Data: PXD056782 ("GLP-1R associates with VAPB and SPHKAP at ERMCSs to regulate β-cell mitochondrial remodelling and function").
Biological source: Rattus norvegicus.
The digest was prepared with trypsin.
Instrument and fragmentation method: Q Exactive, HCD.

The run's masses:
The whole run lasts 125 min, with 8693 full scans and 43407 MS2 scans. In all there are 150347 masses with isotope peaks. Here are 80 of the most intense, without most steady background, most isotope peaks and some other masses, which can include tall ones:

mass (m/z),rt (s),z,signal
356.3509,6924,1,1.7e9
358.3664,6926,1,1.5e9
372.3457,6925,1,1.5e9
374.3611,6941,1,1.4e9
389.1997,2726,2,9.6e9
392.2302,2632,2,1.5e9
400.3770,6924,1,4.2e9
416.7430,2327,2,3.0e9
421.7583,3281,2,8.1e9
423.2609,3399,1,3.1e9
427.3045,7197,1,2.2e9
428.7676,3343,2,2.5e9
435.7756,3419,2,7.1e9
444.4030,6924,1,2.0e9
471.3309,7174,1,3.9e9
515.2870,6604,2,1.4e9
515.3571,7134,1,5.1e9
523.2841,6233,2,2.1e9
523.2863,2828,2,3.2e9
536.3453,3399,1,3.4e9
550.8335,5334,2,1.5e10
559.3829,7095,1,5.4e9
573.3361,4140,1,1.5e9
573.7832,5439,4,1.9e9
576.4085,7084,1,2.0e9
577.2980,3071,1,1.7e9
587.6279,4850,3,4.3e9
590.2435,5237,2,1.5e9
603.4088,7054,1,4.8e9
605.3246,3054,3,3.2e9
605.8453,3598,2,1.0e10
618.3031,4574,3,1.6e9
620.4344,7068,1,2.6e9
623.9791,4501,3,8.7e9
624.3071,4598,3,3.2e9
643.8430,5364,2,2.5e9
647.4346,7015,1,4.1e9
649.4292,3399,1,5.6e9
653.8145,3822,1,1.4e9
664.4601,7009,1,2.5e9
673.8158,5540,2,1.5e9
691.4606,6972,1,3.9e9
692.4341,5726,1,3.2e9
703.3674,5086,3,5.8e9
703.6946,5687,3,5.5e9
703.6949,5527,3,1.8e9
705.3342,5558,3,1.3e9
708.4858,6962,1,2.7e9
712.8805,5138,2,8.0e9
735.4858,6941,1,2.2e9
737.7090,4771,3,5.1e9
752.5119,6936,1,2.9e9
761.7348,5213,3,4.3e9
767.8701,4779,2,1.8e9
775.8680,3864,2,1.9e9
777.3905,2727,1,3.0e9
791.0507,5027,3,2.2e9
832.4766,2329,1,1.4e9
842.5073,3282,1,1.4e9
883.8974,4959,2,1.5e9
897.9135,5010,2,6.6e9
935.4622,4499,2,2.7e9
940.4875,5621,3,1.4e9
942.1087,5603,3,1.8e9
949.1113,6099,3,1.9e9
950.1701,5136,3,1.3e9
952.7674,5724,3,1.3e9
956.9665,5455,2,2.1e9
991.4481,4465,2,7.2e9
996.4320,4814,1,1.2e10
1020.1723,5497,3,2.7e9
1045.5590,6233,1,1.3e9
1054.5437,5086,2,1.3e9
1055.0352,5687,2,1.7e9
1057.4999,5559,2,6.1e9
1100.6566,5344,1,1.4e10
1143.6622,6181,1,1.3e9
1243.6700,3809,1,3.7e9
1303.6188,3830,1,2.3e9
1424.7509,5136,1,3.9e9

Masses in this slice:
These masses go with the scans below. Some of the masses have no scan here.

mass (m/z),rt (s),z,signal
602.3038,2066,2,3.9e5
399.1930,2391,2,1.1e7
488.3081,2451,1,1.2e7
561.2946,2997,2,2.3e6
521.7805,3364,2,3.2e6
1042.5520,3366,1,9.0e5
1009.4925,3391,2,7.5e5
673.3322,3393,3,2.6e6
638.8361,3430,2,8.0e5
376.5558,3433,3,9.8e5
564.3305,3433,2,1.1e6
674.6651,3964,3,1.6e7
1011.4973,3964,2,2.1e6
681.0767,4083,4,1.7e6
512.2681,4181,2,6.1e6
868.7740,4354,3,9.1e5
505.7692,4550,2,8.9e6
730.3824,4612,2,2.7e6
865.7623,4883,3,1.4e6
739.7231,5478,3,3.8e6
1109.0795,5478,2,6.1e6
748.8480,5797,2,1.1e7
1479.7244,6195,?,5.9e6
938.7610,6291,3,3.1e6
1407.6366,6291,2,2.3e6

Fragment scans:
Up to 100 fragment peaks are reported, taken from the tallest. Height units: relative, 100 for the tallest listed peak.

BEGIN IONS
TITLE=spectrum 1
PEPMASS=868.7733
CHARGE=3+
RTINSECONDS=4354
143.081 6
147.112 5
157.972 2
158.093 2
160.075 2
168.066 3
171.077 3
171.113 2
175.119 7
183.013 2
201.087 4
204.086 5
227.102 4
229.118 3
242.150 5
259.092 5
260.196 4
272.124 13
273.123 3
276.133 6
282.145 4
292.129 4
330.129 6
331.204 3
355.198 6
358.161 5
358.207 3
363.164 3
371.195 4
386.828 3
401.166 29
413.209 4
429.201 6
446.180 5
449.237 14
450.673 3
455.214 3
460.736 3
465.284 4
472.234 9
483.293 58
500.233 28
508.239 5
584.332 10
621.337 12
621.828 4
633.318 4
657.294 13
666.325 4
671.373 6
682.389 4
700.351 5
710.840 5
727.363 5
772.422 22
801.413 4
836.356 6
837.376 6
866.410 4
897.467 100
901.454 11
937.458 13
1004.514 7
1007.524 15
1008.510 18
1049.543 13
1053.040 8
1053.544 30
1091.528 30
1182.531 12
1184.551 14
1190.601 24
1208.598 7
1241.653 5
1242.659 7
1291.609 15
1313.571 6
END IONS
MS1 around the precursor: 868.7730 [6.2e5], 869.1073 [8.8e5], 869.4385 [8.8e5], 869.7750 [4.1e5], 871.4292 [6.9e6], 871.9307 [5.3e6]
Putative peptide: AAEEVPPPSEGLTSAATVPESTPPAAK - 90%
Assignments: 147.11 (y1); 483.29 (y5); 242.15 (y5^2); 671.37 (y7); 897.47 (y9); 449.24 (y9^2); 1004.51 (y21^2); 1053.04 (y22^2); 143.08 (b2); 272.12 (b3); 401.17 (b4); 500.23 (b5); 282.15 (PPS internal); 330.13 (AEE internal); 358.16 (EEV internal); 429.20 (AEEV internal); 455.21 (EEVP internal); 508.24 (PPPSE internal)

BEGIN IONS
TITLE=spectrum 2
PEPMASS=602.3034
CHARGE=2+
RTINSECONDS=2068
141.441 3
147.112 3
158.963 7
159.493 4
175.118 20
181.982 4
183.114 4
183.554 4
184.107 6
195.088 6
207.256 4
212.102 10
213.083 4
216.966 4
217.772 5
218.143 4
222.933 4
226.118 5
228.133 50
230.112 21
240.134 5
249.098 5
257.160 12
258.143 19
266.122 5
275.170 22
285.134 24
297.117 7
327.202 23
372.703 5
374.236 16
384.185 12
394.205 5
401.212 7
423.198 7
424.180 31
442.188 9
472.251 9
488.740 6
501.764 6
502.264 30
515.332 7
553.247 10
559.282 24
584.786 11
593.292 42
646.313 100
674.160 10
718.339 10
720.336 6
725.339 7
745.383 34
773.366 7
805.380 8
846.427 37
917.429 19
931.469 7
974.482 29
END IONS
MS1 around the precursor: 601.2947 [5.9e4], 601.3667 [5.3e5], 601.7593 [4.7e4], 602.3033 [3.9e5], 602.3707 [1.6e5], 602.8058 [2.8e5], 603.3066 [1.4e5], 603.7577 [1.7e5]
Putative peptide: QTQTVSSAPER - 99%
Assignments: 175.12 (y1); 401.21 (y3); 472.25 (y4); 559.28 (y5); 646.31 (y6); 745.38 (y7); 846.43 (y8); 974.48 (y9); 230.11 (b2); 384.19 (y3-NH3); 212.10 (b2-H2O); 213.08 (b2-NH3); 442.19 (b4-NH3); 593.29 (p-H2O^2)

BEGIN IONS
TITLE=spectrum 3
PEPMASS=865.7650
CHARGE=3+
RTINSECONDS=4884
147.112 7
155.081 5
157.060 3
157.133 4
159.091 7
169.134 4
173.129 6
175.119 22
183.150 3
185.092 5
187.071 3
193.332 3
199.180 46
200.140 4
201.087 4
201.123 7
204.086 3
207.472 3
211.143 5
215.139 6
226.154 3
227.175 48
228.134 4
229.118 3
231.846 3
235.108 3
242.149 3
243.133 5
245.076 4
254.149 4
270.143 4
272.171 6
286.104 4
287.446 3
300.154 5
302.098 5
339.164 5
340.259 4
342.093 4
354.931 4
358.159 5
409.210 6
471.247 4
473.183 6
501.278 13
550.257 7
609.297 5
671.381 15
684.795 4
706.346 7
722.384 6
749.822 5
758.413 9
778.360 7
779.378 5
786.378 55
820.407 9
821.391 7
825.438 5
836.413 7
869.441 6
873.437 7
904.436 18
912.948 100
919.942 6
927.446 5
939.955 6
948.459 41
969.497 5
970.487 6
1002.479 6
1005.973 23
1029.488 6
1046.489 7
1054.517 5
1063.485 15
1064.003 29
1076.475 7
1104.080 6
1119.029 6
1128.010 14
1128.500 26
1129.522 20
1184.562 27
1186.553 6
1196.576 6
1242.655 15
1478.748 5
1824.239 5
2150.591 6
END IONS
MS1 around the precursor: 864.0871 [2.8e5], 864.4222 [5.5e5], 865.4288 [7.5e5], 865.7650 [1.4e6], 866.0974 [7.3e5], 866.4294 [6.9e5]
Putative peptide: ILLEDDAPGVPGEIEPEPGYRGDR as its M+1 isotope - 90%
Assignments: 175.12 (y1); 820.41 (y7); 1046.49 (y9); 786.38 (y14^2); 912.95 (y17^2); 948.46 (y18^2); 1005.97 (y19^2); 1063.49 (y20^2); 1128.01 (y21^2); 1184.56 (y22^2); 227.18 (b2); 340.26 (b3); 243.13 (y4-H2O^2); 1029.49 (y9-NH3); 904.44 (y17-NH3^2); 939.96 (y18-NH3^2); 1119.03 (y21-H2O^2); 199.18 (a2); 155.08 (PG internal); 187.07 (DA internal); 245.08 (ED internal); 254.15 (PGV internal); 300.15 (GEI internal); 302.10 (DDA internal); 358.16 (LED internal); 471.25 (LLED internal); 473.18 (LEDD internal)

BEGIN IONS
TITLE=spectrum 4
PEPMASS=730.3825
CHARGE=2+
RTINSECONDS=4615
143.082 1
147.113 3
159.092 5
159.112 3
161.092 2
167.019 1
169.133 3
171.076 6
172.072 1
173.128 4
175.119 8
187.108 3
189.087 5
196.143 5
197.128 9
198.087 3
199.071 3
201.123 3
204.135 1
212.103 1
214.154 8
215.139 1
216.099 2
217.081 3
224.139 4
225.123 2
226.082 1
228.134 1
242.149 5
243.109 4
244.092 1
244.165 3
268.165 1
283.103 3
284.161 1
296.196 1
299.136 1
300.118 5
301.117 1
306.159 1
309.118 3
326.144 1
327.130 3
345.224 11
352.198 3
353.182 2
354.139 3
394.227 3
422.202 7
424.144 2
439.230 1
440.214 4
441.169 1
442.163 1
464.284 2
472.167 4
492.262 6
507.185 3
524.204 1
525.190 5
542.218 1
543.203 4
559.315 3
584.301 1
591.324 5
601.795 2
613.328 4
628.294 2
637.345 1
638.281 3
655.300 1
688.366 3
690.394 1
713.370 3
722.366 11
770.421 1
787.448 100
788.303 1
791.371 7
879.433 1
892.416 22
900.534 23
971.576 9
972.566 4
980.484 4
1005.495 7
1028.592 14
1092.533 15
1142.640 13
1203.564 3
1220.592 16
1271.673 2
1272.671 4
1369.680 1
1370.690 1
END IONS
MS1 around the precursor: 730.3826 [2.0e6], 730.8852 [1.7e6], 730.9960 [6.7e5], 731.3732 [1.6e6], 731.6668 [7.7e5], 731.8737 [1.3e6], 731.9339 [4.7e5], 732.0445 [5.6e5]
Putative peptide: TSENGALPVVSVMR - 99%
Assignments: 175.12 (y1); 306.16 (y2); 492.26 (y4); 591.32 (y5); 690.39 (y6); 787.45 (y7); 394.23 (y7^2); 900.53 (y8); 971.58 (y9); 1028.59 (y10); 1142.64 (y11); 1271.67 (y12); 189.09 (b2); 770.42 (y7-NH3); 171.08 (b2-H2O); 300.12 (b3-H2O); 472.17 (b5-NH3); 542.22 (b6-H2O); 543.20 (b6-NH3); 655.30 (b7-H2O); 161.09 (a2); 159.11 (VS-CO internal); 169.13 (PV-CO internal); 172.07 (NG internal); 187.11 (VS internal); 197.13 (PV internal); 199.07 (SE-H2O internal); 216.10 (EN-CO internal); 217.08 (SE internal); 226.08 (EN-H2O internal); 242.15 (GAL internal); 243.11 (NGA internal); 244.09 (EN internal); 296.20 (PVV internal); 1272.67 (y12 isotope)

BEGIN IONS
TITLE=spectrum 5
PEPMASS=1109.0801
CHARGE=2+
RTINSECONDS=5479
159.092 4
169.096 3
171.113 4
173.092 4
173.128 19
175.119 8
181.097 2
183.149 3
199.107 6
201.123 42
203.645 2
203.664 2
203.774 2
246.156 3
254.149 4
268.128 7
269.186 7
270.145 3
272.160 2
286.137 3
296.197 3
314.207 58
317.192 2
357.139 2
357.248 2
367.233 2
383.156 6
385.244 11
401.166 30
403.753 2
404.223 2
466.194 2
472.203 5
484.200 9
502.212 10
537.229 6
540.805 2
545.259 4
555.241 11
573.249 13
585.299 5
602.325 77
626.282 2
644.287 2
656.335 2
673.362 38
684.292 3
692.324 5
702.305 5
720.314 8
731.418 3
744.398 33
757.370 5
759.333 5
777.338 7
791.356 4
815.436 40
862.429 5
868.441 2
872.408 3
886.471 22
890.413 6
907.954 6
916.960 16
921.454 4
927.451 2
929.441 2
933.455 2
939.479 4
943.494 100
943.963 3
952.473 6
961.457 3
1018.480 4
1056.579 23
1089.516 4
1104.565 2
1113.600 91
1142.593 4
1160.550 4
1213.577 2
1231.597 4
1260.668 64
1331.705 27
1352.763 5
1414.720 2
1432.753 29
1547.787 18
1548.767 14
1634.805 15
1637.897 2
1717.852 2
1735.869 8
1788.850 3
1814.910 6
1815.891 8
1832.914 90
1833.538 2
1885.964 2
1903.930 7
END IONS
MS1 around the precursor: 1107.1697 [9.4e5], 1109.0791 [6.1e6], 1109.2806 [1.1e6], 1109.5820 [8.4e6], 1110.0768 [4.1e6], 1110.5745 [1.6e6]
Putative peptide: SLLAPTSDTAFGLGAAAAPTSAAR - 99%
Assignments: 175.12 (y1); 246.16 (y2); 317.19 (y3); 404.22 (y4); 602.33 (y6); 673.36 (y7); 744.40 (y8); 815.44 (y9); 886.47 (y10); 943.49 (y11); 1056.58 (y12); 1113.60 (y13); 1260.67 (y14); 1432.75 (y16); 1547.79 (y17); 1634.81 (y18); 1735.87 (y19); 868.44 (y19^2); 1832.91 (y20); 916.96 (y20^2); 952.47 (y21^2); 201.12 (b2); 314.21 (b3); 385.24 (b4); 1104.57 (b11); 585.30 (y6-NH3); 656.34 (y7-NH3); 1717.85 (y19-H2O); 1814.91 (y20-H2O); 1815.89 (y20-NH3); 907.95 (y20-H2O^2); 943.96 (y21-NH3^2); 296.20 (b3-H2O); 367.23 (b4-H2O); 939.48 (b10-H2O); 173.13 (a2); 357.25 (a4); 169.10 (AP internal); 171.11 (GL internal); 173.09 (TA internal); 181.10 (PT-H2O internal); 199.11 (PT internal); 268.13 (PTS-H2O internal); 270.15 (APT internal); 286.14 (PTS internal); 401.17 (PTSD internal); 502.21 (PTSDT internal); 573.25 (PTSDTA internal)

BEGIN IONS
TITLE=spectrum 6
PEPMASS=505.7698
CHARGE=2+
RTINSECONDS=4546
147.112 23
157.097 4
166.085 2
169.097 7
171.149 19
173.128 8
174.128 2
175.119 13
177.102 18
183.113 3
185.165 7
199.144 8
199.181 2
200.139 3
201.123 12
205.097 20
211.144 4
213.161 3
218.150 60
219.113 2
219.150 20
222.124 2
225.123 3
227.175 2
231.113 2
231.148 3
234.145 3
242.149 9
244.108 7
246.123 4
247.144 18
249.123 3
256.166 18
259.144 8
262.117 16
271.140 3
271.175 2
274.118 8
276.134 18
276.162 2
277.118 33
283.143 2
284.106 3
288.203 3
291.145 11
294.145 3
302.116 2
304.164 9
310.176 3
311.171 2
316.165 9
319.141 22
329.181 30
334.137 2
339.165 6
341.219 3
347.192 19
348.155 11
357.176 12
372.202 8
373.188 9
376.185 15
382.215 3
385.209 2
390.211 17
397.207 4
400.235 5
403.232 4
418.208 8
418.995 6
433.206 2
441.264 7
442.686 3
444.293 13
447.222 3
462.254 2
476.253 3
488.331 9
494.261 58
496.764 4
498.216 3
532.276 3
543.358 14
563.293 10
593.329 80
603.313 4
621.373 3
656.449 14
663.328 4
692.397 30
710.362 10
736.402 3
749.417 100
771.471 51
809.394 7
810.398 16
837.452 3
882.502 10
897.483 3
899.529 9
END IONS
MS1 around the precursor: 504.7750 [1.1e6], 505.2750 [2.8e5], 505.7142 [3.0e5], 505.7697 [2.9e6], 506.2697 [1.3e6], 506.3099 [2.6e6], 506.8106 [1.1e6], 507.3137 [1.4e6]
Putative peptide: GGFGVVFEAK - 99%
Assignments: 147.11 (y1); 218.15 (y2); 347.19 (y3); 494.26 (y4); 593.33 (y5); 692.40 (y6); 749.42 (y7); 262.12 (b3); 319.14 (b4); 418.21 (b5); 200.14 (y2-H2O); 201.12 (y2-NH3); 329.18 (y3-H2O); 476.25 (y4-H2O); 244.11 (b3-H2O); 291.15 (a4); 390.21 (a5); 496.76 (p-H2O^2); 157.10 (GV internal); 171.15 (VV-CO internal); 177.10 (GF-CO internal); 199.14 (VV internal); 205.10 (GF internal); 219.15 (VF-CO internal); 247.14 (VF internal); 249.12 (FE-CO internal); 256.17 (GVV internal); 277.12 (FE internal); 304.16 (FGV internal); 348.16 (FEA internal); 376.19 (VFE internal); 403.23 (FGVV internal); 447.22 (VFEA internal)

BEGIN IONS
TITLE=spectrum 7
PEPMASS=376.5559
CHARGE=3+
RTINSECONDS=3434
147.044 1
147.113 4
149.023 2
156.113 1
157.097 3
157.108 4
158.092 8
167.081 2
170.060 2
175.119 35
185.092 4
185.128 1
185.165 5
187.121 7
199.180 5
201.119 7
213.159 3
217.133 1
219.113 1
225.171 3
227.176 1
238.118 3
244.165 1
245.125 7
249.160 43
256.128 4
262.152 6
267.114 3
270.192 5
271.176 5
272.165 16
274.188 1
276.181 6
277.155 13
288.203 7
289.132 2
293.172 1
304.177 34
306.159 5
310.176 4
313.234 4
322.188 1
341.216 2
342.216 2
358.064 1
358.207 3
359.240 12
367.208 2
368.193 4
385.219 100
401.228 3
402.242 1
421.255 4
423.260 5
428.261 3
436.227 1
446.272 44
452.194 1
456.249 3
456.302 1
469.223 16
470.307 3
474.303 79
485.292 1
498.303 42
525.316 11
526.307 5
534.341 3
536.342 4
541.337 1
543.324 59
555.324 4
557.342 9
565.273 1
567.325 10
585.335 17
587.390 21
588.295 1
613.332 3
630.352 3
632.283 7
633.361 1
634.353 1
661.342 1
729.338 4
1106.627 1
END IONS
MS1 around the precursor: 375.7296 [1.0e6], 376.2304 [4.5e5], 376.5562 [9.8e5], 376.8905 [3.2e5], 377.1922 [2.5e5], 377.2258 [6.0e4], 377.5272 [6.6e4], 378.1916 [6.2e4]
Putative peptide: RIDISPSALR - 99%
Assignments: 175.12 (y1); 288.20 (y2); 359.24 (y3); 446.27 (y4); 543.32 (y5); 272.17 (y5^2); 630.35 (y6); 270.19 (b2); 385.22 (b3); 498.30 (b4); 585.34 (b5); 293.17 (b5^2); 157.11 (y1-H2O); 158.09 (y1-NH3); 271.18 (y2-NH3); 342.22 (y3-NH3); 428.26 (y4-H2O); 525.32 (y5-H2O); 613.33 (y6-NH3); 367.21 (b3-H2O); 368.19 (b3-NH3); 567.33 (b5-H2O); 470.31 (a4); 557.34 (a5); 157.10 (SP-CO internal); 167.08 (SP-H2O internal); 185.09 (SP internal); 185.13 (AL internal); 238.12 (PSA-H2O internal); 256.13 (PSA internal)
Another precursor seems to contribute: RFPPYYMR [z=3] - 304.18 (b2); 306.16 (y2); 401.23 (b3); 469.22 (y3); 632.28 (y4); 661.34 (b5); 729.34 (y5)

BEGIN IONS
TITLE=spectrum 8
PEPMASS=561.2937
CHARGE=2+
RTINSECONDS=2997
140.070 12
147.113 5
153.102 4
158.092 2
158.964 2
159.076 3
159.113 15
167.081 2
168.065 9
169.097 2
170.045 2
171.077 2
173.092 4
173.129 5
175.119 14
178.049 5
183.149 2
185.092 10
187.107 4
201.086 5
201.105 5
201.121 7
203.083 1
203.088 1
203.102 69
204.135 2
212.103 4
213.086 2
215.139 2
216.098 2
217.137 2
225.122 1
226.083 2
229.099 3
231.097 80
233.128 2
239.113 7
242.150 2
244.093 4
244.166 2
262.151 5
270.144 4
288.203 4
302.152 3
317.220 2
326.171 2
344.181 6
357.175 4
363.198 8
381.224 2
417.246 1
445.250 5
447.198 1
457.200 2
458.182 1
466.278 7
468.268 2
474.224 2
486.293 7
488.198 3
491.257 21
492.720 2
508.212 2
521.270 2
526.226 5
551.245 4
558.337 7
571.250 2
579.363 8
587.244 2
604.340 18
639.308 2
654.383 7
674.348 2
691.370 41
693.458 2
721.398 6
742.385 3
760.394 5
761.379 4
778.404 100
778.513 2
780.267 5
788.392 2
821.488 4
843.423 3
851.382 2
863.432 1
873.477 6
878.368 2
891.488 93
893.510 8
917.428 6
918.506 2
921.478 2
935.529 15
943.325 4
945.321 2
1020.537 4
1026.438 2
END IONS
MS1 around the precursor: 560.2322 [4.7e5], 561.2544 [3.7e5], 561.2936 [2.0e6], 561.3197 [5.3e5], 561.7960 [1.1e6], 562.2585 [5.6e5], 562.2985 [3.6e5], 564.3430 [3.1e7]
Putative peptide: TELSSLQTSR - 99%
Assignments: 175.12 (y1); 262.15 (y2); 363.20 (y3); 491.26 (y4); 604.34 (y5); 691.37 (y6); 778.40 (y7); 891.49 (y8); 1020.54 (y9); 231.10 (b2); 344.18 (b3); 158.09 (y1-NH3); 674.35 (y6-NH3); 760.39 (y7-H2O); 761.38 (y7-NH3); 873.48 (y8-H2O); 213.09 (b2-H2O); 326.17 (b3-H2O); 203.10 (a2); 173.13 (LS-CO internal); 201.12 (LS internal); 242.15 (LQ internal)

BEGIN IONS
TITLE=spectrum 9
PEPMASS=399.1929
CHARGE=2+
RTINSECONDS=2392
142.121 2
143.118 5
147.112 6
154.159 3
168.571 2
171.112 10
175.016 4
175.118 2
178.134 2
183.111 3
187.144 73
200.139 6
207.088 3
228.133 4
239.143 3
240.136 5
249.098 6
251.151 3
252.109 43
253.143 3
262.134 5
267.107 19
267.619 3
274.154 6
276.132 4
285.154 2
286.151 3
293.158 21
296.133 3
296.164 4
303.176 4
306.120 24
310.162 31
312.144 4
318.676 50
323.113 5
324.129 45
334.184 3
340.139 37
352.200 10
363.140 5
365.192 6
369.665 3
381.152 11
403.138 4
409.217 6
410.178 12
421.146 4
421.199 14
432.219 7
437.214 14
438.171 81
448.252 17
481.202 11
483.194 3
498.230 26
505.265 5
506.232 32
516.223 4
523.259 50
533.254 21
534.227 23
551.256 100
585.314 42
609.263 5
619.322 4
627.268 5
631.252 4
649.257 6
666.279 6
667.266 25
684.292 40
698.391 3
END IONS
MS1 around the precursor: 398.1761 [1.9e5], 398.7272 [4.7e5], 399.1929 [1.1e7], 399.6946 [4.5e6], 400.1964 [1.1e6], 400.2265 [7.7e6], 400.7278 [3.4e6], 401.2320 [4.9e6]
Putative peptide: unknown

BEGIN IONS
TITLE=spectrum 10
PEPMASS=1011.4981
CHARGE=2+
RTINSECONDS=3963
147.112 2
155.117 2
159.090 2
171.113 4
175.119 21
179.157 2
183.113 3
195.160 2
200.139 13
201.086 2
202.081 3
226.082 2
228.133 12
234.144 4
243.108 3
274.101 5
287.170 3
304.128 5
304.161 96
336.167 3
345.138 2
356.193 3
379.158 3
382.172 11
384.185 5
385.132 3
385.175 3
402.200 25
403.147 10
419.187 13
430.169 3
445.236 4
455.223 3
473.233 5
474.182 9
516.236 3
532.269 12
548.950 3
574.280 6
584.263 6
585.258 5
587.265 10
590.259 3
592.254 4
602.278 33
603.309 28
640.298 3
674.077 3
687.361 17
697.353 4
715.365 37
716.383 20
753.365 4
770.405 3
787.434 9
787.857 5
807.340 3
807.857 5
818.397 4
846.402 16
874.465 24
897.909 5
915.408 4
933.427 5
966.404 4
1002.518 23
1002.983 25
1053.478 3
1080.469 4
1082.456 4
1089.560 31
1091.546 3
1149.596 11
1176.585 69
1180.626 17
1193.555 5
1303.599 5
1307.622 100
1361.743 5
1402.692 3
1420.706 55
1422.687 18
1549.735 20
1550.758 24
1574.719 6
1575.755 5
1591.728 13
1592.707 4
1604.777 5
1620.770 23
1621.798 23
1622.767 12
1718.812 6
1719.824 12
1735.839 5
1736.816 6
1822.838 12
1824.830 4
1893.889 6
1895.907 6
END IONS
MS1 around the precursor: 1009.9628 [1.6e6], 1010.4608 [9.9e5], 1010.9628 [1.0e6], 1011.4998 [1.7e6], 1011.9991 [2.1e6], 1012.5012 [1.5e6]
Putative peptide: KASDAEIMSSQSALALDER - 99%
Assignments: 175.12 (y1); 304.16 (y2); 419.19 (y3); 532.27 (y4); 603.31 (y5); 716.38 (y6); 787.43 (y7); 874.47 (y8); 1002.52 (y9); 1089.56 (y10); 1176.59 (y11); 1307.62 (y12); 1420.71 (y13); 1549.74 (y14); 1620.77 (y15); 1735.84 (y16); 1822.84 (y17); 1893.89 (y18); 200.14 (b2); 287.17 (b3); 402.20 (b4); 473.23 (b5); 602.28 (b6); 715.37 (b7); 846.40 (b8); 933.43 (b9); 1718.81 (b17); 770.41 (y7-NH3); 1402.69 (y13-H2O); 183.11 (b2-NH3); 384.19 (b4-H2O); 385.18 (b4-NH3); 455.22 (b5-H2O); 584.26 (b6-H2O); 585.26 (b6-NH3); 697.35 (b7-H2O); 915.41 (b9-H2O); 445.24 (a5); 574.28 (a6); 687.36 (a7); 1002.98 (p-NH3^2); 201.09 (AE internal); 274.10 (ASD internal); 345.14 (ASDA internal); 403.15 (SDAE internal); 1719.82 (b17 isotope)

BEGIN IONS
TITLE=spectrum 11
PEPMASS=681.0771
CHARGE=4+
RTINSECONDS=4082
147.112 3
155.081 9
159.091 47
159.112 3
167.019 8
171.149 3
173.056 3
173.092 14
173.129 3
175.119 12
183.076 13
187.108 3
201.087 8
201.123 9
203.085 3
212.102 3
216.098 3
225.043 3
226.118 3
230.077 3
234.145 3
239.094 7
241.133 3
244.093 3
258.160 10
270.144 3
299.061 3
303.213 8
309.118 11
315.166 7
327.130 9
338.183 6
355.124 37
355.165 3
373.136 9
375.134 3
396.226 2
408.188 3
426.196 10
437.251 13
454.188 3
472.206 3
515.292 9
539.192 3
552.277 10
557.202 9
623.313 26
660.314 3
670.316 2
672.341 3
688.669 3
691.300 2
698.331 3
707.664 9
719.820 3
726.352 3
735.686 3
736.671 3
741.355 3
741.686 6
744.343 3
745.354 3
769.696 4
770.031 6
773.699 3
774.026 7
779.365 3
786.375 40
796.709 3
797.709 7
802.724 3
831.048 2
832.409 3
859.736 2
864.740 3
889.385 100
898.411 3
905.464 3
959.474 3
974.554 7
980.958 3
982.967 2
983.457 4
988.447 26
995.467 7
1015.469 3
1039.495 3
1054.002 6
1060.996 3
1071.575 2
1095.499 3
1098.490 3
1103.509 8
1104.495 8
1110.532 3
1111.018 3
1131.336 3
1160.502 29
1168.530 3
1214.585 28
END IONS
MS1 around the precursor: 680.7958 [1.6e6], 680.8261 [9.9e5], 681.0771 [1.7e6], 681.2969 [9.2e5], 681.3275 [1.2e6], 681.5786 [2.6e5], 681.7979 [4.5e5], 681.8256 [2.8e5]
Putative peptide: not identified
Part of the spectrum fits: EAGDVCYADVYR [z=2] - 175.12 (y1); 201.09 (b2); 338.18 (y2); 373.14 (b4); 437.25 (y3); 472.21 (b5); 552.28 (y4); 623.31 (y5); 786.38 (y6); 889.39 (y7); 1160.50 (y10)

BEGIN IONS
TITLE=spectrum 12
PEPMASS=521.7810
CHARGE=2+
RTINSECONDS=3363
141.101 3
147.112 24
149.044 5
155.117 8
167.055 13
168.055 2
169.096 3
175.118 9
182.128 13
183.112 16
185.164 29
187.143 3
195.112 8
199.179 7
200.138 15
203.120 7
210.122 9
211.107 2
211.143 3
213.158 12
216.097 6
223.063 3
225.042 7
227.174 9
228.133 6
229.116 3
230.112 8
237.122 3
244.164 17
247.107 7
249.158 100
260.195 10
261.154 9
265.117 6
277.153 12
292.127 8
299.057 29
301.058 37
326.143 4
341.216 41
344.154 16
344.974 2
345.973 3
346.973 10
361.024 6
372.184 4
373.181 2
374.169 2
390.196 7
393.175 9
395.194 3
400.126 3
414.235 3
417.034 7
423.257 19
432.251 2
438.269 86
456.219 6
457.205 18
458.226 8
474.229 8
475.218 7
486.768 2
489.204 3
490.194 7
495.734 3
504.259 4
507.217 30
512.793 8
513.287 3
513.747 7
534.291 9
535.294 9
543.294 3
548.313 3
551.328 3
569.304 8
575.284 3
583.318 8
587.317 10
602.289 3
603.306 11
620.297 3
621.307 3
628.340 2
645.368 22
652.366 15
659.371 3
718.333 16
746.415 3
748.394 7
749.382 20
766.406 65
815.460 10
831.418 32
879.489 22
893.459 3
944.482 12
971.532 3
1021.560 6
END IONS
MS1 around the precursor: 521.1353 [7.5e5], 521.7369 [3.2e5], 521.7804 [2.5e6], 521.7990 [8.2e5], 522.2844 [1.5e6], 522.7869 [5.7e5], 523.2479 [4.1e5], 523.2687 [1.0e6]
Putative peptide: YLNTQYIK - 99%
Assignments: 147.11 (y1); 260.20 (y2); 423.26 (y3); 652.37 (y5); 766.41 (y6); 879.49 (y7); 277.15 (b2); 620.30 (b5); 534.29 (y4-NH3); 748.39 (y6-H2O); 749.38 (y6-NH3); 373.18 (b3-H2O); 374.17 (b3-NH3); 474.23 (b4-H2O); 475.22 (b4-NH3); 602.29 (b5-H2O); 249.16 (a2); 326.14 (NTQ-H2O internal); 344.15 (NTQ internal); 393.18 (TQY internal); 507.22 (NTQY internal)

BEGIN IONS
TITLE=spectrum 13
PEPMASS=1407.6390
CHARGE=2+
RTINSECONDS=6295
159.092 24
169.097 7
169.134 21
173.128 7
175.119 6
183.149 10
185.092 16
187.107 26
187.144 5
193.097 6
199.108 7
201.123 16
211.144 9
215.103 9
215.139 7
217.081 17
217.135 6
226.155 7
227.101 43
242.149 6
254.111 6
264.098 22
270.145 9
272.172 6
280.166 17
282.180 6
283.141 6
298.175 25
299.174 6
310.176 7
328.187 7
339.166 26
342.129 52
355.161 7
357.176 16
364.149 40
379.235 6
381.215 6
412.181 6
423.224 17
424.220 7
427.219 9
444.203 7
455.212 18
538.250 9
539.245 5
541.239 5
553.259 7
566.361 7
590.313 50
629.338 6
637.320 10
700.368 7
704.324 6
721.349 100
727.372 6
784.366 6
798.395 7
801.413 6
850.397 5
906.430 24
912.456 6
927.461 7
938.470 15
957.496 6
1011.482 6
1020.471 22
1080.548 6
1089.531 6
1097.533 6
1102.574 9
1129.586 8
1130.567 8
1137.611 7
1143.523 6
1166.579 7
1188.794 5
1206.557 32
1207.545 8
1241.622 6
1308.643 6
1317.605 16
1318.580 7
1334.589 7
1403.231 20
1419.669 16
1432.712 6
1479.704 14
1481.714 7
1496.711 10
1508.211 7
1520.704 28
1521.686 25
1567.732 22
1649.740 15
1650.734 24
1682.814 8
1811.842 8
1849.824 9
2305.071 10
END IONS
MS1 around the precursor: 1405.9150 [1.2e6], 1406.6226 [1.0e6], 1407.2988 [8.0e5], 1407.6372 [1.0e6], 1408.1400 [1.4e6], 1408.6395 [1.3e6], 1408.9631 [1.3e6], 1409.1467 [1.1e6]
Putative peptide: TDFFPEDITVEWQWNGQPAENYK - 99%
Assignments: 310.18 (y2); 424.22 (y3); 553.26 (y4); 721.35 (y6); 906.43 (y8); 1020.47 (y9); 1206.56 (y10); 1334.59 (y11); 1520.70 (y12); 1649.74 (y13); 1849.82 (y15); 217.08 (b2); 364.15 (b3); 704.32 (y6-NH3); 1143.52 (y19-H2O^2); 283.14 (GQP internal); 342.13 (PED internal); 412.18 (PAEN internal); 455.21 (PEDI internal); 159.09 (imm(W)); 1650.73 (y13 isotope)

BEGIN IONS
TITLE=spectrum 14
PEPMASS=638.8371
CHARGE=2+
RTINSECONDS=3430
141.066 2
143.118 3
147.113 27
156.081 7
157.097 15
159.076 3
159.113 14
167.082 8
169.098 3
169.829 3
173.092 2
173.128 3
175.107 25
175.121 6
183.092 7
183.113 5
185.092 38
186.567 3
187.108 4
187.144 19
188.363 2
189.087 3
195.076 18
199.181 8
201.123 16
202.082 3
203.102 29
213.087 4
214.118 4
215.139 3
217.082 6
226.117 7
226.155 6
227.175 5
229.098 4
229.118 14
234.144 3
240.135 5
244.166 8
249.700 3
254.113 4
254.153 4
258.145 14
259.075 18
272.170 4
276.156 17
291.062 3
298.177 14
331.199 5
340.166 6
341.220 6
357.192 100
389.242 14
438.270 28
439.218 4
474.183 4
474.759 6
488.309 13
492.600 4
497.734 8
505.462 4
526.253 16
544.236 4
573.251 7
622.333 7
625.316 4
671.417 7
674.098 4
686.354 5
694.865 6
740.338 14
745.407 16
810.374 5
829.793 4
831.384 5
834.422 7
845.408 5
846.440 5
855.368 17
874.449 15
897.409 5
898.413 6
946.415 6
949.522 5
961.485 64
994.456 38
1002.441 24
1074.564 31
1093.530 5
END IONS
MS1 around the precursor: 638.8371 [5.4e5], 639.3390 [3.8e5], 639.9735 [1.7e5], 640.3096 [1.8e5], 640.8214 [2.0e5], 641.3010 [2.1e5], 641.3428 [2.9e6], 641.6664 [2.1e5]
Putative peptide: TTLSEQEVLEK - 99%
Assignments: 147.11 (y1); 276.16 (y2); 389.24 (y3); 488.31 (y4); 745.41 (y6); 874.45 (y7); 961.49 (y8); 1074.56 (y9); 203.10 (b2); 258.15 (y2-H2O); 185.09 (b2-H2O); 298.18 (b3-H2O); 175.11 (a2); 474.18 (SEQE internal)
Another precursor seems to contribute: SPVPSAFSDQSR [z=2] - 175.12 (y1); 686.35 (b7); 810.37 (y7); 897.41 (y8); 994.46 (y9); 1093.53 (y10)

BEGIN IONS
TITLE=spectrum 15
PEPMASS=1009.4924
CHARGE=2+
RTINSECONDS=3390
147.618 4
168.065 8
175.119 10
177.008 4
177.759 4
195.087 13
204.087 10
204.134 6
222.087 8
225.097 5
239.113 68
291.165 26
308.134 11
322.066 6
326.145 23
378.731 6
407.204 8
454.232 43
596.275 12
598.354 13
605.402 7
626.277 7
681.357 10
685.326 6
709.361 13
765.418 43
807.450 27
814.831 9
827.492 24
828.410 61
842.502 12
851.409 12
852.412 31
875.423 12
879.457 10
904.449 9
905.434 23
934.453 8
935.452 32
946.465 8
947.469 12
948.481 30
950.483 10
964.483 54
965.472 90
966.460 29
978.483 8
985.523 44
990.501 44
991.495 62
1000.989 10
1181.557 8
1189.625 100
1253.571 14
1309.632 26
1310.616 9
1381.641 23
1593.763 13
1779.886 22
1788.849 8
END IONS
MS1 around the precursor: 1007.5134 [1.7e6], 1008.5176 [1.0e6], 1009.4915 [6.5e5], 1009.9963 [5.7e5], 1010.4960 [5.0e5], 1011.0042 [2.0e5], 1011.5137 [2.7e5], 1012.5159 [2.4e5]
Putative peptide: THSVNGITEEANPTIYSGK - 99%
Assignments: 204.13 (y2); 291.17 (y3); 454.23 (y4); 765.42 (y7); 879.46 (y8); 950.48 (y9); 1309.63 (y12); 1593.76 (y15); 1779.89 (y17); 239.11 (b2); 326.15 (b3); 596.28 (b6); 709.36 (b7); 1253.57 (b12); 308.13 (b3-H2O); 407.20 (b4-H2O); 1000.99 (p-NH3^2)

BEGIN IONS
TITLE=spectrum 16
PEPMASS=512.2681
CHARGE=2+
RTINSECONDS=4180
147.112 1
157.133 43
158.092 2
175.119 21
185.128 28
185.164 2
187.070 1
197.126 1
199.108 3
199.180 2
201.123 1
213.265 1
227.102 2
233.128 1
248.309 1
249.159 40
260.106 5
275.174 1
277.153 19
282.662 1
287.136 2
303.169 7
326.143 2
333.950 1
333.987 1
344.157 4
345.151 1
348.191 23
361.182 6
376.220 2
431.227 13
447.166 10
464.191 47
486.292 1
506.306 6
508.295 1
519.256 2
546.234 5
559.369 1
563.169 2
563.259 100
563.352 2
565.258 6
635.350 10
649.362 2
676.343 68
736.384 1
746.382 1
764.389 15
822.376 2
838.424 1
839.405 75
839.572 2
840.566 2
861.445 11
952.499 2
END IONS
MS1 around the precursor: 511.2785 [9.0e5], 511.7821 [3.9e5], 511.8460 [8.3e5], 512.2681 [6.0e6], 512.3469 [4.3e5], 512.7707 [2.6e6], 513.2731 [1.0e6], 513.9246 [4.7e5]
Putative peptide: ALYLVCGER - 99%
Assignments: 175.12 (y1); 361.18 (y3); 464.19 (y4); 563.26 (y5); 676.34 (y6); 839.41 (y7); 185.13 (b2); 348.19 (b3); 158.09 (y1-NH3); 287.14 (y2-NH3); 344.16 (y3-NH3); 447.17 (y4-NH3); 546.23 (y5-NH3); 822.38 (y7-NH3); 157.13 (a2); 187.07 (GE internal); 249.16 (LY-CO internal); 260.11 (VCG internal); 277.15 (LY internal); 376.22 (YLV internal)

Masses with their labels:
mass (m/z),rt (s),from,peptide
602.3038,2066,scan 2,QTQTVSSAPER
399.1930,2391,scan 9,unlabelled
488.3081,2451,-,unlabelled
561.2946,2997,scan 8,TELSSLQTSR
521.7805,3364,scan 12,YLNTQYIK
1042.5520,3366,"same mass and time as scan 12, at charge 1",YLNTQYIK
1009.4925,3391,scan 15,THSVNGITEEANPTIYSGK
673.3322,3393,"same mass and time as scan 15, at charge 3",THSVNGITEEANPTIYSGK
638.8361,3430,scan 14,TTLSEQEVLEK
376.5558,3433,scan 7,RIDISPSALR
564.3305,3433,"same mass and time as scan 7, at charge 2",RIDISPSALR
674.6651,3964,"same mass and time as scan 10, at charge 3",KASDAEIMSSQSALALDER
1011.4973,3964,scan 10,KASDAEIMSSQSALALDER
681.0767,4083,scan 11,unlabelled
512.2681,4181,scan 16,ALYLVCGER
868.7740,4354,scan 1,AAEEVPPPSEGLTSAATVPESTPPAAK
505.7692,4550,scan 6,GGFGVVFEAK
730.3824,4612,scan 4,TSENGALPVVSVMR
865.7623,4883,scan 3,ILLEDDAPGVPGEIEPEPGYRGDR as its M+1 isotope
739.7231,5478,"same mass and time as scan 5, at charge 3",SLLAPTSDTAFGLGAAAAPTSAAR
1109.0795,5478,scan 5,SLLAPTSDTAFGLGAAAAPTSAAR
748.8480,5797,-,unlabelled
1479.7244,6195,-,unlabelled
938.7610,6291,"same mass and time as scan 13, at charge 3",TDFFPEDITVEWQWNGQPAENYK
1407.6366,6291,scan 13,TDFFPEDITVEWQWNGQPAENYK